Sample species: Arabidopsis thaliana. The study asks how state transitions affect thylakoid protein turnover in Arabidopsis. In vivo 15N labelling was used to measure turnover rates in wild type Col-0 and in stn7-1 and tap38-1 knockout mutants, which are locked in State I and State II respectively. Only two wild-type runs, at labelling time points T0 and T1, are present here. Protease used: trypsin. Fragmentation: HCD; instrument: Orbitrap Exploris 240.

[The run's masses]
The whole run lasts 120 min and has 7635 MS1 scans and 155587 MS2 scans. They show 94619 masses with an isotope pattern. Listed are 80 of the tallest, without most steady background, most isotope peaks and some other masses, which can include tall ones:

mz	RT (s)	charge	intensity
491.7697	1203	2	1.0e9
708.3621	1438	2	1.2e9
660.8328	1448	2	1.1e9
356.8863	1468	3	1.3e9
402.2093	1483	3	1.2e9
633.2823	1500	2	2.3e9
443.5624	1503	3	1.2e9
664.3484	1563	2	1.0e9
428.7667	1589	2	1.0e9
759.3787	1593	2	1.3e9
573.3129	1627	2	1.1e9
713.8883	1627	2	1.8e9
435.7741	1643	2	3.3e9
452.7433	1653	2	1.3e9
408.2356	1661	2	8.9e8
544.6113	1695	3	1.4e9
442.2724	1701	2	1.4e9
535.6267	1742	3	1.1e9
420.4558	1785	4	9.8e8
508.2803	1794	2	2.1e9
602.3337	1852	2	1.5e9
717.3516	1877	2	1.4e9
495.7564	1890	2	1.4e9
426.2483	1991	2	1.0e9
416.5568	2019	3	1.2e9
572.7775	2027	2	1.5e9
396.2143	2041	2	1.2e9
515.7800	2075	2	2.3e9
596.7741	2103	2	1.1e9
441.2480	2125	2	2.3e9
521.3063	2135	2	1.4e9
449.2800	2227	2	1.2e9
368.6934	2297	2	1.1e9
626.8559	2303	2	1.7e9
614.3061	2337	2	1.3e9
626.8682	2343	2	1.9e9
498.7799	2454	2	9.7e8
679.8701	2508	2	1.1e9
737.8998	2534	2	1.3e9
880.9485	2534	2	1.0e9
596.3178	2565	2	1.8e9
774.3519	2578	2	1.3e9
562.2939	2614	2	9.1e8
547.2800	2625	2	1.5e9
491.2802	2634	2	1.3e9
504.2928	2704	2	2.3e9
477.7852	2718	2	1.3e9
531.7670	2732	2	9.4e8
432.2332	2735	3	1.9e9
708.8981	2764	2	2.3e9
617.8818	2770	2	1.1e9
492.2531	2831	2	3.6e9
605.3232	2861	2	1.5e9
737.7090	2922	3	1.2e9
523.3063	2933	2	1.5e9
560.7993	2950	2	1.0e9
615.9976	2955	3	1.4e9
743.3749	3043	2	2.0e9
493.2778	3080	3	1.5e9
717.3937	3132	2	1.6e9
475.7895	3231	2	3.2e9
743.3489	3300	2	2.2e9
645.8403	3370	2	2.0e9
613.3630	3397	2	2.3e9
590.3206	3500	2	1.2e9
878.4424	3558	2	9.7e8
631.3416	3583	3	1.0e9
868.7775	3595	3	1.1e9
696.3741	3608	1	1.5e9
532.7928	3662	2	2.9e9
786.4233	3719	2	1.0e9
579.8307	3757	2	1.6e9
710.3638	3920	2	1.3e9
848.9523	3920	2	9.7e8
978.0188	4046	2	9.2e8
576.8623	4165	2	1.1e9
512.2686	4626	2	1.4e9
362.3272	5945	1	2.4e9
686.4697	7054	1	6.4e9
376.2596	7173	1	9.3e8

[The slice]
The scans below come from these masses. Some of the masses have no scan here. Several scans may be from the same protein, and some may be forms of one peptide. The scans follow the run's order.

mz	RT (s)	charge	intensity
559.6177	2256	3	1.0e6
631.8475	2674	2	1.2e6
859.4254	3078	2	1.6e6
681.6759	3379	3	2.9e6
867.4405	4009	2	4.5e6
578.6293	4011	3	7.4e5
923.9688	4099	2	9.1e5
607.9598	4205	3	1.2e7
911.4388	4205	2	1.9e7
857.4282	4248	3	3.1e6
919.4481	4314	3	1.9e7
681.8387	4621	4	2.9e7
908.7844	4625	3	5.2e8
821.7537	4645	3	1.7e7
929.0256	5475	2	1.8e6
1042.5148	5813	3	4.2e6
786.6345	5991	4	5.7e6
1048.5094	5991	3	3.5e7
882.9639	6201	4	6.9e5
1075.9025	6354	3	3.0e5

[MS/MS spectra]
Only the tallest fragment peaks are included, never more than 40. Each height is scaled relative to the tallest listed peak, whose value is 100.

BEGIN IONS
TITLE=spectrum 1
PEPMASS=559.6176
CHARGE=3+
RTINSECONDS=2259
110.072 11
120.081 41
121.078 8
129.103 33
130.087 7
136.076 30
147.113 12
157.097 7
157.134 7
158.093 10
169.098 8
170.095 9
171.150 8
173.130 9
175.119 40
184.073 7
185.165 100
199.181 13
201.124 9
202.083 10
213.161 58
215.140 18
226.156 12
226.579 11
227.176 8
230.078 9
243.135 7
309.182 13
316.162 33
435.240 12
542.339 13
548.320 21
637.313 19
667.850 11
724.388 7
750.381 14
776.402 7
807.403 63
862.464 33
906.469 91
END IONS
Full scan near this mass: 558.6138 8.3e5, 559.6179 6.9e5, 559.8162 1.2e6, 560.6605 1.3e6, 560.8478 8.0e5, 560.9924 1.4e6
Proposed peptides:
1) NDLEETLPKPYMAR (highly likely)
From: Probable peroxygenase 3 (PXG3, O22788)
Fragment annotation: 136.076 (Y immonium); 158.093 (y1-17); 175.119 (y1); 202.083 (a2); 230.078 (b2); 637.313 (y5); 667.850 (y11^2); 724.388 (y12^2); 862.464 (y7)
Probable second peptide in the scan: LVVGSDLPYR, charge 2, m/z 559.82; its peaks: 213.161 (b2); 435.240 (y3); 548.320 (y4); 750.381 (y6); 807.403 (y7); 906.469 (y8)

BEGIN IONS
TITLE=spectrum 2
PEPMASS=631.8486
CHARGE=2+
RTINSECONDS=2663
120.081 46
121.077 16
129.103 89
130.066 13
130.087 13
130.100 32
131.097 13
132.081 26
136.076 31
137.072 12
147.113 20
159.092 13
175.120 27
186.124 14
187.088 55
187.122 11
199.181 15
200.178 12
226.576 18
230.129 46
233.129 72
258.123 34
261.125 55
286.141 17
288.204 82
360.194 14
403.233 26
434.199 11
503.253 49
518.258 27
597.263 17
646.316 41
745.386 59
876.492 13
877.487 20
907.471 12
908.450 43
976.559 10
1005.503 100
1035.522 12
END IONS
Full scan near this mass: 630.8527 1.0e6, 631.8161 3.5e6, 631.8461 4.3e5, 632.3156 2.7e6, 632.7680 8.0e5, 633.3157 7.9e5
Proposed peptides: not identified

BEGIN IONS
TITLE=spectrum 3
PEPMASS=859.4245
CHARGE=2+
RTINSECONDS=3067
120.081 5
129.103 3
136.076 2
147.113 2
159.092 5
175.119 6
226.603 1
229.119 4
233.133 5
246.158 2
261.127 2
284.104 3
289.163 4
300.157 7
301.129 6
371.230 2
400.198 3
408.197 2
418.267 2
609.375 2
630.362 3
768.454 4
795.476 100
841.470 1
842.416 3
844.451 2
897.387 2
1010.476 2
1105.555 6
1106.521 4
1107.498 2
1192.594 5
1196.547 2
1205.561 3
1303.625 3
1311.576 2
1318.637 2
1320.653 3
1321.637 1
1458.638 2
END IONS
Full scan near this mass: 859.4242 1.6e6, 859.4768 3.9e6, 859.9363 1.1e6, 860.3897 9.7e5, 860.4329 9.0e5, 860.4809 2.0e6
Proposed peptides:
1) WNVLVEEEEGN(deam)GTLK (more likely than not)
From: hypothetical protein (At3g20680, A0A384KMG1), if the peptide is right
Fragment annotation: 129.103 (y1-18); 147.113 (y1); 159.092 (W immonium); 284.104 (b2-17); 301.129 (b2); 400.198 (b3); 418.267 (y4); 1205.561 (y11); 1318.637 (y12); 1458.638 (b13)

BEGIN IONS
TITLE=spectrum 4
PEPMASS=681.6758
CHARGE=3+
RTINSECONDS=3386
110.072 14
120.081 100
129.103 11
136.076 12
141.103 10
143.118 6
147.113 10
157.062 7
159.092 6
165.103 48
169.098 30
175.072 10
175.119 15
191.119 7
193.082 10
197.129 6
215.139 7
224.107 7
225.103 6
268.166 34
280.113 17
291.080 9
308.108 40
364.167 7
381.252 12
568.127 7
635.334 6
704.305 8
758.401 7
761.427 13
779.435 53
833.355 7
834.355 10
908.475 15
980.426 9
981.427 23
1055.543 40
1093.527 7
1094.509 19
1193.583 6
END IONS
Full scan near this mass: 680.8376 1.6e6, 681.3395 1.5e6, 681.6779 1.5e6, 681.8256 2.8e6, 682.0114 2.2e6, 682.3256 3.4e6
Proposed peptides:
1) ATHLSDPLHTTIIDTFSSS (about even)
From: Chlorophyll a-b binding protein CP29.1, chloroplastic (LHCB4.1, Q07473) (or a close relative), if the peptide is right
Fragment annotation: 110.072 (H immonium); 120.081 (F immonium); 175.072 (y2-18); 193.082 (y2); 280.113 (y3); 635.334 (b12-18^2); 758.401 (b14^2); 1055.543 (b10-18)

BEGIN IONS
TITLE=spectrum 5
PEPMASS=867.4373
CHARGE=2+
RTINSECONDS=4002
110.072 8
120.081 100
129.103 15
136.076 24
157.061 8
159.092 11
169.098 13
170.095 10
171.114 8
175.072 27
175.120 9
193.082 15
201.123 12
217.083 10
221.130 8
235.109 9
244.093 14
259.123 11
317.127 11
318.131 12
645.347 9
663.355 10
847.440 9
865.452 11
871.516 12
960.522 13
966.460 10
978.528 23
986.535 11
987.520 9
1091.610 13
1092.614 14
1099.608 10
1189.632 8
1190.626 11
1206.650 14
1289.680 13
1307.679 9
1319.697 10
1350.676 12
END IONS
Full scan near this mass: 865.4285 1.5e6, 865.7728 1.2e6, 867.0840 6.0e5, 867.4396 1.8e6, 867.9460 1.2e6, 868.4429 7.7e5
Proposed peptides:
1) LSDPLHTTIIDTFSSS (almost certain)
From: Chlorophyll a-b binding protein CP29.1, chloroplastic (LHCB4.1, Q07473) (or a close relative)
Fragment annotation: 110.072 (H immonium); 120.081 (F immonium); 175.072 (y2-18); 193.082 (y2); 201.123 (b2); 217.083 (int(DT)); 235.109 (int(FS)); 645.347 (b6-18); 663.355 (b6); 847.440 (b8-18); 865.452 (b8); 960.522 (b9-18); 978.528 (b9); 1091.610 (b10); 1092.614 (b10 13C); 1206.650 (b11); 1289.680 (b12-18); 1307.679 (b12)

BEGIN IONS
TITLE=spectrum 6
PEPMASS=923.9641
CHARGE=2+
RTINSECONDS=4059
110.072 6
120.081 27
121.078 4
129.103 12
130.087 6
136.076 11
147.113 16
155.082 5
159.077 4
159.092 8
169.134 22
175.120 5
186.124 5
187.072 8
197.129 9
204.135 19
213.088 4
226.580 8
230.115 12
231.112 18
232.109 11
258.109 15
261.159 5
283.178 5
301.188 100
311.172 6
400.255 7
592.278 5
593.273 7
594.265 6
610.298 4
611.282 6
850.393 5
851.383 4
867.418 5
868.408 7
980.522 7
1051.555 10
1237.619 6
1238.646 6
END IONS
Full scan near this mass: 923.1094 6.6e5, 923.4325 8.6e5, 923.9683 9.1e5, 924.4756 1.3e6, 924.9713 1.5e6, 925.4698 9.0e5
Proposed peptides:
1) DAAINADC(cam)VVILVDAC(cam)K (highly likely)
From: GTPase ERA-like, chloroplastic (At5g66470, Q8VZ74)
Fragment annotation: 129.103 (y1-18); 130.087 (y1-17); 147.113 (y1); 159.077 (a2); 187.072 (b2); 230.115 (a3); 258.109 (b3); 592.278 (y5); 1237.619 (b12-18)

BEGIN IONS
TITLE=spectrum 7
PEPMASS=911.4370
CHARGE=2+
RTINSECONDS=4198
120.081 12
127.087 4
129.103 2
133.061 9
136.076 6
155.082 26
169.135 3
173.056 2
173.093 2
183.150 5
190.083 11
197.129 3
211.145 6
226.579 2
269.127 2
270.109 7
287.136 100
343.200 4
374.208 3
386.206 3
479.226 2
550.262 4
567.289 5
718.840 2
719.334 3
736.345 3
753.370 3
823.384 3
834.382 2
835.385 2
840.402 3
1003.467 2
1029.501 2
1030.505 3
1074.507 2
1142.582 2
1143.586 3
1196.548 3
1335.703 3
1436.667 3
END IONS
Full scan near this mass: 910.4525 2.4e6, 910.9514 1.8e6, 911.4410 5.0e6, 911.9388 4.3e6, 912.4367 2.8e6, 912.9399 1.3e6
Proposed peptides:
1) PVANNAWSYATNFVPGN (almost certain)
From: Chlorophyll a-b binding protein 2.1, chloroplastic (LHCB2.1, Q9SHR7)
Fragment annotation: 120.081 (F immonium); 127.087 (int(PG-28)); 133.061 (y1); 136.076 (Y immonium); 155.082 (int(PG)); 169.135 (a2); 173.056 (y2-17); 173.093 (int(AT)); 190.083 (y2); 197.129 (b2); 269.127 (y3-18); 270.109 (y3-17); 287.136 (y3); 386.206 (y4); 479.226 (b5-17); 550.262 (b6-17); 567.289 (b6); 736.345 (b7-17); 753.370 (b7); 823.384 (b8-17); 840.402 (b8); 1003.467 (b9); 1074.507 (b10); 1436.667 (b13)

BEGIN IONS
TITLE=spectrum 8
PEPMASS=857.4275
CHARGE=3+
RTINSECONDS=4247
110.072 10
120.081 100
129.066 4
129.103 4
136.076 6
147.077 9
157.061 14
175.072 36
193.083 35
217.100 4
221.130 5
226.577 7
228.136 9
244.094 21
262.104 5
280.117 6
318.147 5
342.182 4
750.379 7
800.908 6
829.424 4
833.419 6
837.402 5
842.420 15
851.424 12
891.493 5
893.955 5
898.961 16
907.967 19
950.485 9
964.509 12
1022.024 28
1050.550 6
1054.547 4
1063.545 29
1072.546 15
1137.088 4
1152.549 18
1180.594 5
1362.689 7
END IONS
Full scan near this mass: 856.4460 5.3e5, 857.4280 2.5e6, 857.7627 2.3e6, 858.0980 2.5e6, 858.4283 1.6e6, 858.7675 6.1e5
Proposed peptides:
1) LNNWATHLSDPLHTTIIDTFSSS (almost certain)
From: Chlorophyll a-b binding protein CP29.1, chloroplastic (LHCB4.1, Q07473) (or a close relative)
Fragment annotation: 110.072 (H immonium); 120.081 (F immonium); 175.072 (y2-18); 193.083 (y2); 228.136 (b2); 262.104 (y3-18); 280.117 (y3); 342.182 (b3); 750.379 (b13^2); 800.908 (b14^2); 837.402 (b7); 842.420 (b15-18^2); 851.424 (b15^2); 898.961 (b16-18^2); 907.967 (b16^2); 950.485 (b8); 964.509 (b17^2); 1022.024 (b18^2); 1063.545 (b19-18^2); 1072.546 (b19^2); 1137.088 (b20-18^2); 1152.549 (b10); 1180.594 (b21-18^2); 1362.689 (b12)

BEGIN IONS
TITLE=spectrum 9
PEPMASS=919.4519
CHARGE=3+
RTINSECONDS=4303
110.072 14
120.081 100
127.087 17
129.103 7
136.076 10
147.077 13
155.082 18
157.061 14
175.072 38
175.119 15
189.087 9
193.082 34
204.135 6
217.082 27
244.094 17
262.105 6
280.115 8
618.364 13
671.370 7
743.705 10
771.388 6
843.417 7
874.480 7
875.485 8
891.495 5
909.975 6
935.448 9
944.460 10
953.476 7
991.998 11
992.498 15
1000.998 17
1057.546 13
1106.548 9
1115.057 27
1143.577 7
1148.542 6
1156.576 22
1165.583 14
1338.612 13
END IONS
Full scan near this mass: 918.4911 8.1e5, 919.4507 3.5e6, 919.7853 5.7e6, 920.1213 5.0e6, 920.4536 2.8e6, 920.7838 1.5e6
Proposed peptides:
1) GPLNNW(diox)ATHLSDPLHTTIIDTFSSS (less likely)
From: Chlorophyll a-b binding protein CP29.1, chloroplastic (LHCB4.1, Q07473) (or a close relative), if the peptide is right
Fragment annotation: 110.072 (H immonium); 120.081 (F immonium); 127.087 (a2); 155.082 (b2); 175.072 (y2-18); 189.087 (int(DT-28)); 193.082 (y2); 217.082 (int(DT)); 262.105 (y3-18); 280.115 (y3); 843.417 (b15^2); 935.448 (b17-18^2); 944.460 (b17^2); 991.998 (b18-18^2); 992.498 (b18-17^2); 1000.998 (b18^2); 1057.546 (b19^2); 1106.548 (b20-17^2); 1115.057 (b20^2); 1156.576 (b21-18^2); 1165.583 (b21^2); 1338.612 (b12)

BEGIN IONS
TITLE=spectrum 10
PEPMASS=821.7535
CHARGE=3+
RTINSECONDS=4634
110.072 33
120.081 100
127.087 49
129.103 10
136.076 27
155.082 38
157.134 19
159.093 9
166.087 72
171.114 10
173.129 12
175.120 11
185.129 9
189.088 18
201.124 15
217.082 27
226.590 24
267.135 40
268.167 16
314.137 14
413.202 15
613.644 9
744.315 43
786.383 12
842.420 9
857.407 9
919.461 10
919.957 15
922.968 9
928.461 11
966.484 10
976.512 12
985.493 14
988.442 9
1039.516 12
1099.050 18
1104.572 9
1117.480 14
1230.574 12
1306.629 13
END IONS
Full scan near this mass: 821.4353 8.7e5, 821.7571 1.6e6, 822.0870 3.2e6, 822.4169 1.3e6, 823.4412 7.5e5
Proposed peptides:
1) GPLNNWATHLSDPLHTTIIDTF (highly likely)
From: Chlorophyll a-b binding protein CP29.1, chloroplastic (LHCB4.1, Q07473) (or a close relative)
Fragment annotation: 110.072 (H immonium); 120.081 (F immonium); 127.087 (a2); 155.082 (b2); 159.093 (W immonium); 166.087 (y1); 173.129 (int(LS-28)); 189.088 (int(DT-28)); 201.124 (int(LS)); 217.082 (int(DT)); 267.135 (y2); 268.167 (b3); 413.202 (int(LSDP)); 919.461 (b17-18^2); 919.957 (b17-17^2); 928.461 (b17^2); 1099.050 (b20^2); 1104.572 (b10); 1306.629 (b12)

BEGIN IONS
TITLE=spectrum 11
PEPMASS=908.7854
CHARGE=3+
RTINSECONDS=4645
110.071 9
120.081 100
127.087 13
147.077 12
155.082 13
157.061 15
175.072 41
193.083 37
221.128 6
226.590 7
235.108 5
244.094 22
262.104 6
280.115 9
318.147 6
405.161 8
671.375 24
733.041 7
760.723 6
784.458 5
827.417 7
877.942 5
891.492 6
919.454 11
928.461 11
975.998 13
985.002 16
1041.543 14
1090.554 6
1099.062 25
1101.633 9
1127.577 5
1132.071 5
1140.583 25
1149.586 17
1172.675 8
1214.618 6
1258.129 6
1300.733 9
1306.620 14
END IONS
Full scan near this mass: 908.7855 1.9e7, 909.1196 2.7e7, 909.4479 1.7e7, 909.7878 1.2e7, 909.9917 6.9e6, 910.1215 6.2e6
Relative to scan 8, this peptide measures about 154.07 Da heavier. Recurring here: that scan's y2 and y3. Moved by the same mass, divided by the ion's charge: scan 8's b10 to 1306.620 (b12 here), b13^2 to 827.417 (b15^2 here), b14^2 to 877.942 (b16^2 here), b15^2 to 928.461 (b17^2 here), b16^2 to 985.002 (b18^2 here).
Proposed peptides:
1) GPLNNWATHLSDPLHTTIIDTFSSS (highly likely)
From: Chlorophyll a-b binding protein CP29.1, chloroplastic (LHCB4.1, Q07473) (or a close relative)
Fragment annotation: 110.071 (H immonium); 120.081 (F immonium); 127.087 (a2); 155.082 (b2); 175.072 (y2-18); 193.083 (y2); 235.108 (int(FS)); 262.104 (y3-18); 280.115 (y3); 827.417 (b15^2); 877.942 (b16^2); 919.454 (b17-18^2); 928.461 (b17^2); 975.998 (b18-18^2); 985.002 (b18^2); 1041.543 (b19^2); 1090.554 (b20-17^2); 1099.062 (b20^2); 1140.583 (b21-18^2); 1149.586 (b21^2); 1214.618 (b22-17^2); 1258.129 (b23-17^2); 1306.620 (b12)

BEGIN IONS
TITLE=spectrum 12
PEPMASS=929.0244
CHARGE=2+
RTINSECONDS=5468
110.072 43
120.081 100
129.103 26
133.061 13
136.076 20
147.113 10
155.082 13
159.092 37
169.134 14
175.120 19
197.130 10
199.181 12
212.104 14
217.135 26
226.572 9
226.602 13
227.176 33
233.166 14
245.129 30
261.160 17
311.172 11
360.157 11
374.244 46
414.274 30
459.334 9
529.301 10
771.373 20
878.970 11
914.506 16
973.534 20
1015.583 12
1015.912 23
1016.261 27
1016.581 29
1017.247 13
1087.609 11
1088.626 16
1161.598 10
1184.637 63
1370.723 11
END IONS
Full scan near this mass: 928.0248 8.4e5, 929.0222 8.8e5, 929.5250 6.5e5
Proposed peptides:
1) LLFLWPNPSFIDPAVK (almost certain)
From: hypothetical protein (At3g20680, A0A384KMG1)
Fragment annotation: 120.081 (F immonium); 129.103 (y1-18); 147.113 (y1); 159.092 (W immonium); 199.181 (a2); 212.104 (int(PN)); 227.176 (b2); 233.166 (int(LF-28)); 261.160 (int(LF)); 374.244 (b3); 414.274 (y4); 529.301 (y5); 973.534 (y9); 1184.637 (y11); 1370.723 (y12)

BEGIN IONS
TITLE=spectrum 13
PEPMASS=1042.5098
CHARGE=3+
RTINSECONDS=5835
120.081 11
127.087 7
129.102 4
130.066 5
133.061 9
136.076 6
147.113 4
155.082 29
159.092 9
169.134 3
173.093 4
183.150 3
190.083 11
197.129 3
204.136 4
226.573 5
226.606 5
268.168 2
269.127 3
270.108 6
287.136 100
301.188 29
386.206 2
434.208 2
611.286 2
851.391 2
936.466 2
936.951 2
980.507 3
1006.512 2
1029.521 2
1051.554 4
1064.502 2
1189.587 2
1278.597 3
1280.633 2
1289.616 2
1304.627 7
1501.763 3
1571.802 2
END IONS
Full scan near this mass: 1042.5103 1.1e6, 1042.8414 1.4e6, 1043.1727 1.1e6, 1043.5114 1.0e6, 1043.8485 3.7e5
Proposed peptides:
1) GPIENLFD(-h2o)HLADPVANNAWSYATNFVPGN (less likely)
2) GPIE(-h2o)NLFDHLADPVANNAWSYATNFVPGN (less likely)
The peaks do not settle the modification site.
From: Chlorophyll a-b binding protein 2.1, chloroplastic (LHCB2.1, Q9SHR7), if the peptide is right
Fragment annotation, taking the likeliest candidate: 120.081 (F immonium); 127.087 (a2); 133.061 (y1); 136.076 (Y immonium); 155.082 (b2); 159.092 (W immonium); 169.134 (int(PV-28)); 173.093 (int(AT)); 190.083 (y2); 197.129 (int(PV)); 268.168 (b3); 269.127 (y3-18); 270.108 (y3-17); 287.136 (y3); 386.206 (y4); 434.208 (int(ATNF)); 851.391 (b8-17); 1189.587 (b11); 1304.627 (b12); 1571.802 (b15)

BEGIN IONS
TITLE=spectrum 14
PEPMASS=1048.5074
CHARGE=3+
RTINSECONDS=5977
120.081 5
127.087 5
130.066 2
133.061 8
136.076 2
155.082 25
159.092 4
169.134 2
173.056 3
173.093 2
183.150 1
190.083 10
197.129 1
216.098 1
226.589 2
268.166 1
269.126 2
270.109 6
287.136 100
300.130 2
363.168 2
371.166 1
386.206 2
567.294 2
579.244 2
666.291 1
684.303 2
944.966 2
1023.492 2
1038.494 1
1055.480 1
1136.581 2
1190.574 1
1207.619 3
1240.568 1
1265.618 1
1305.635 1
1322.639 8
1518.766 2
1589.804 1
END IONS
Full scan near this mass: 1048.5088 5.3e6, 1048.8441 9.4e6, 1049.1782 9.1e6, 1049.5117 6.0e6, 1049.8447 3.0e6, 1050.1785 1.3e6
Compared with scan 7, this peptide measures about 1321.64 Da heavier. The peaks in common include that scan's y1, y2, y3 and y4. Moved by the same mass: scan 7's b2 to 1518.766 (b14 here).
Proposed peptides:
1) GPIENLFDHLADPVANNAWSYATNFVPGN (highly likely)
From: Chlorophyll a-b binding protein 2.1, chloroplastic (LHCB2.1, Q9SHR7)
Fragment annotation: 120.081 (F immonium); 127.087 (a2); 133.061 (y1); 136.076 (Y immonium); 155.082 (b2); 159.092 (W immonium); 169.134 (int(PV-28)); 173.056 (y2-17); 173.093 (int(AT)); 190.083 (y2); 197.129 (int(PV)); 216.098 (int(TN)); 268.166 (b3); 269.126 (y3-18); 270.109 (y3-17); 287.136 (y3); 300.130 (int(ANN)); 363.168 (int(TNF)); 371.166 (int(ANNA)); 386.206 (y4); 567.294 (int(PVANNA)); 944.966 (b18^2); 1023.492 (b9); 1136.581 (b10); 1207.619 (b11); 1322.639 (b12); 1518.766 (b14); 1589.804 (b15)

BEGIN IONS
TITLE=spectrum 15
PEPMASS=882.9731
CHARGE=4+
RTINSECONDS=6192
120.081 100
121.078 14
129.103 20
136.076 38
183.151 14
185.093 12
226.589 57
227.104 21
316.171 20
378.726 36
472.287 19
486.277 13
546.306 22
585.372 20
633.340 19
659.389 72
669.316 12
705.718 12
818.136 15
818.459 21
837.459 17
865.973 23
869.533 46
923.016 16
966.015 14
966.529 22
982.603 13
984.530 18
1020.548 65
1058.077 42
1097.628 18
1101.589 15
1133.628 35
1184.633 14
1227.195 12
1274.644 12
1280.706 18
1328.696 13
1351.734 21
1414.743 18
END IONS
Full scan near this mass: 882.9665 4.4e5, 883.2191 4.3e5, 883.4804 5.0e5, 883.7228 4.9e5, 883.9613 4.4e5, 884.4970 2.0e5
Proposed peptides:
1) FRLEIPILDDDSPSSLSQLAFSIFHDLPISR (almost certain)
From: hypothetical protein (At3g20680, A0A384KMG1)
Fragment annotation: 120.081 (F immonium); 185.093 (int(SP)); 378.726 (b6^2); 472.287 (y4); 546.306 (b4); 585.372 (y5); 659.389 (b5); 669.316 (int(PILDDD)); 705.718 (y19^3); 837.459 (y7); 865.973 (y15^2); 869.533 (b7); 966.015 (y17^2); 966.529 (y8-18); 982.603 (b8); 984.530 (y8); 1058.077 (y19^2); 1097.628 (b9); 1101.589 (y20^2); 1184.633 (y10); 1414.743 (b12)
Probable second peptide in the scan: LAMVAFLGFAVQAAATGK, charge 2, m/z 883.50; its peaks: 316.171 (b3); 486.277 (b5); 1020.548 (y11); 1133.628 (y12); 1280.706 (y13); 1351.734 (y14)

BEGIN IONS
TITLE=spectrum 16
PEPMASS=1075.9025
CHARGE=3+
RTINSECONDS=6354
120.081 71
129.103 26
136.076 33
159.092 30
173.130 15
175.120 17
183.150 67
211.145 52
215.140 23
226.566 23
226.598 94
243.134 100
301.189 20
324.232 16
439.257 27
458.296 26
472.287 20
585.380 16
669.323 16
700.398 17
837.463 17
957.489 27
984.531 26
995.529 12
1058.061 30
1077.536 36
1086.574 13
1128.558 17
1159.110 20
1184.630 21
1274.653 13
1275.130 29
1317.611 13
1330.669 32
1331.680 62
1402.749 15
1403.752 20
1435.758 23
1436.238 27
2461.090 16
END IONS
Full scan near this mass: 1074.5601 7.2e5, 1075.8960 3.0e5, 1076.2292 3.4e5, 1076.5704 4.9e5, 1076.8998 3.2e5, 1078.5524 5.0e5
Against scan 15, this peptide measures about 303.18 Da lighter. Recurring here: scan 15's y4, y5, y7, y8, y10 and y19^2. Moved by the same mass: scan 15's b4 to 243.134 (b2 here).
Proposed peptides:
1) LEIPILDDDSPSSLSQLAFSIFHDLPISR (highly likely)
From: hypothetical protein (At3g20680, A0A384KMG1)
Fragment annotation: 120.081 (F immonium); 175.120 (y1); 215.140 (a2); 243.134 (b2); 324.232 (int(IPI)); 439.257 (int(PILD)); 472.287 (y4); 585.380 (y5); 700.398 (y6); 837.463 (y7); 957.489 (y26^3); 984.531 (y8); 1058.061 (y19^2); 1159.110 (y21^2); 1184.630 (y10); 1330.669 (y24^2); 1402.749 (y12); 1403.752 (y12 13C); 1435.758 (y26^2)

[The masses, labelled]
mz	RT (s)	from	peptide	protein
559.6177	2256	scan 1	NDLEETLPKPYMAR	PXG3
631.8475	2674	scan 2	unknown	-
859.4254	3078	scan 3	WNVLVEEEEGN(deam)GTLK (uncertain)	hypothetical protein (A0A384KMG1), if the peptide is right
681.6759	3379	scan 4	ATHLSDPLHTTIIDTFSSS (uncertain)	LHCB4.1 (or a close relative), if the peptide is right
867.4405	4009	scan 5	LSDPLHTTIIDTFSSS	LHCB4.1 (or a close relative)
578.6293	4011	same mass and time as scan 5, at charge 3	LSDPLHTTIIDTFSSS	LHCB4.1 (or a close relative)
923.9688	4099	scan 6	DAAINADC(cam)VVILVDAC(cam)K	At5g66470
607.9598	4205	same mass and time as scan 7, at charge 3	PVANNAWSYATNFVPGN	LHCB2.1
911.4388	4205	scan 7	PVANNAWSYATNFVPGN	LHCB2.1
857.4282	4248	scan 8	LNNWATHLSDPLHTTIIDTFSSS	LHCB4.1 (or a close relative)
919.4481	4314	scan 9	GPLNNW(diox)ATHLSDPLHTTIIDTFSSS (only a guess)	LHCB4.1 (or a close relative), if the peptide is right
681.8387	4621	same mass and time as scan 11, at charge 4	GPLNNWATHLSDPLHTTIIDTFSSS	LHCB4.1 (or a close relative)
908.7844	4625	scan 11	GPLNNWATHLSDPLHTTIIDTFSSS	LHCB4.1 (or a close relative)
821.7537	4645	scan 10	GPLNNWATHLSDPLHTTIIDTF	LHCB4.1 (or a close relative)
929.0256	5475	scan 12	LLFLWPNPSFIDPAVK	hypothetical protein (A0A384KMG1)
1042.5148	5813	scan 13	GPIENLFD(-h2o)HLADPVANNAWSYATNFVPGN (only a guess)	LHCB2.1, if the peptide is right
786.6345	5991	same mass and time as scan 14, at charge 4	GPIENLFDHLADPVANNAWSYATNFVPGN	LHCB2.1
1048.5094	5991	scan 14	GPIENLFDHLADPVANNAWSYATNFVPGN	LHCB2.1
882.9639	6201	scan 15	FRLEIPILDDDSPSSLSQLAFSIFHDLPISR	hypothetical protein (A0A384KMG1)
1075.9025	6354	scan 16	LEIPILDDDSPSSLSQLAFSIFHDLPISR	hypothetical protein (A0A384KMG1)

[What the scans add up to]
- Scans 5, 8, 10 and 11: 4 peptides of Chlorophyll a-b binding protein CP29.1, chloroplastic (LHCB4.1, Q07473). These scans cover residues 266-290 of its 290 residues. Each could also come from a close relative. Scans 4 and 9 may belong here too.
- Scans 7 and 14: 2 peptides of Chlorophyll a-b binding protein 2.1, chloroplastic (LHCB2.1, Q9SHR7). These scans cover residues 237-265 of its 265 residues. Scan 13 may belong here too.
- Scans 12, 15 and 16: 3 peptides of hypothetical protein (At3g20680, A0A384KMG1). These scans cover residues 113-143 and 150-165 of its 338 residues. Scan 3 may belong here too.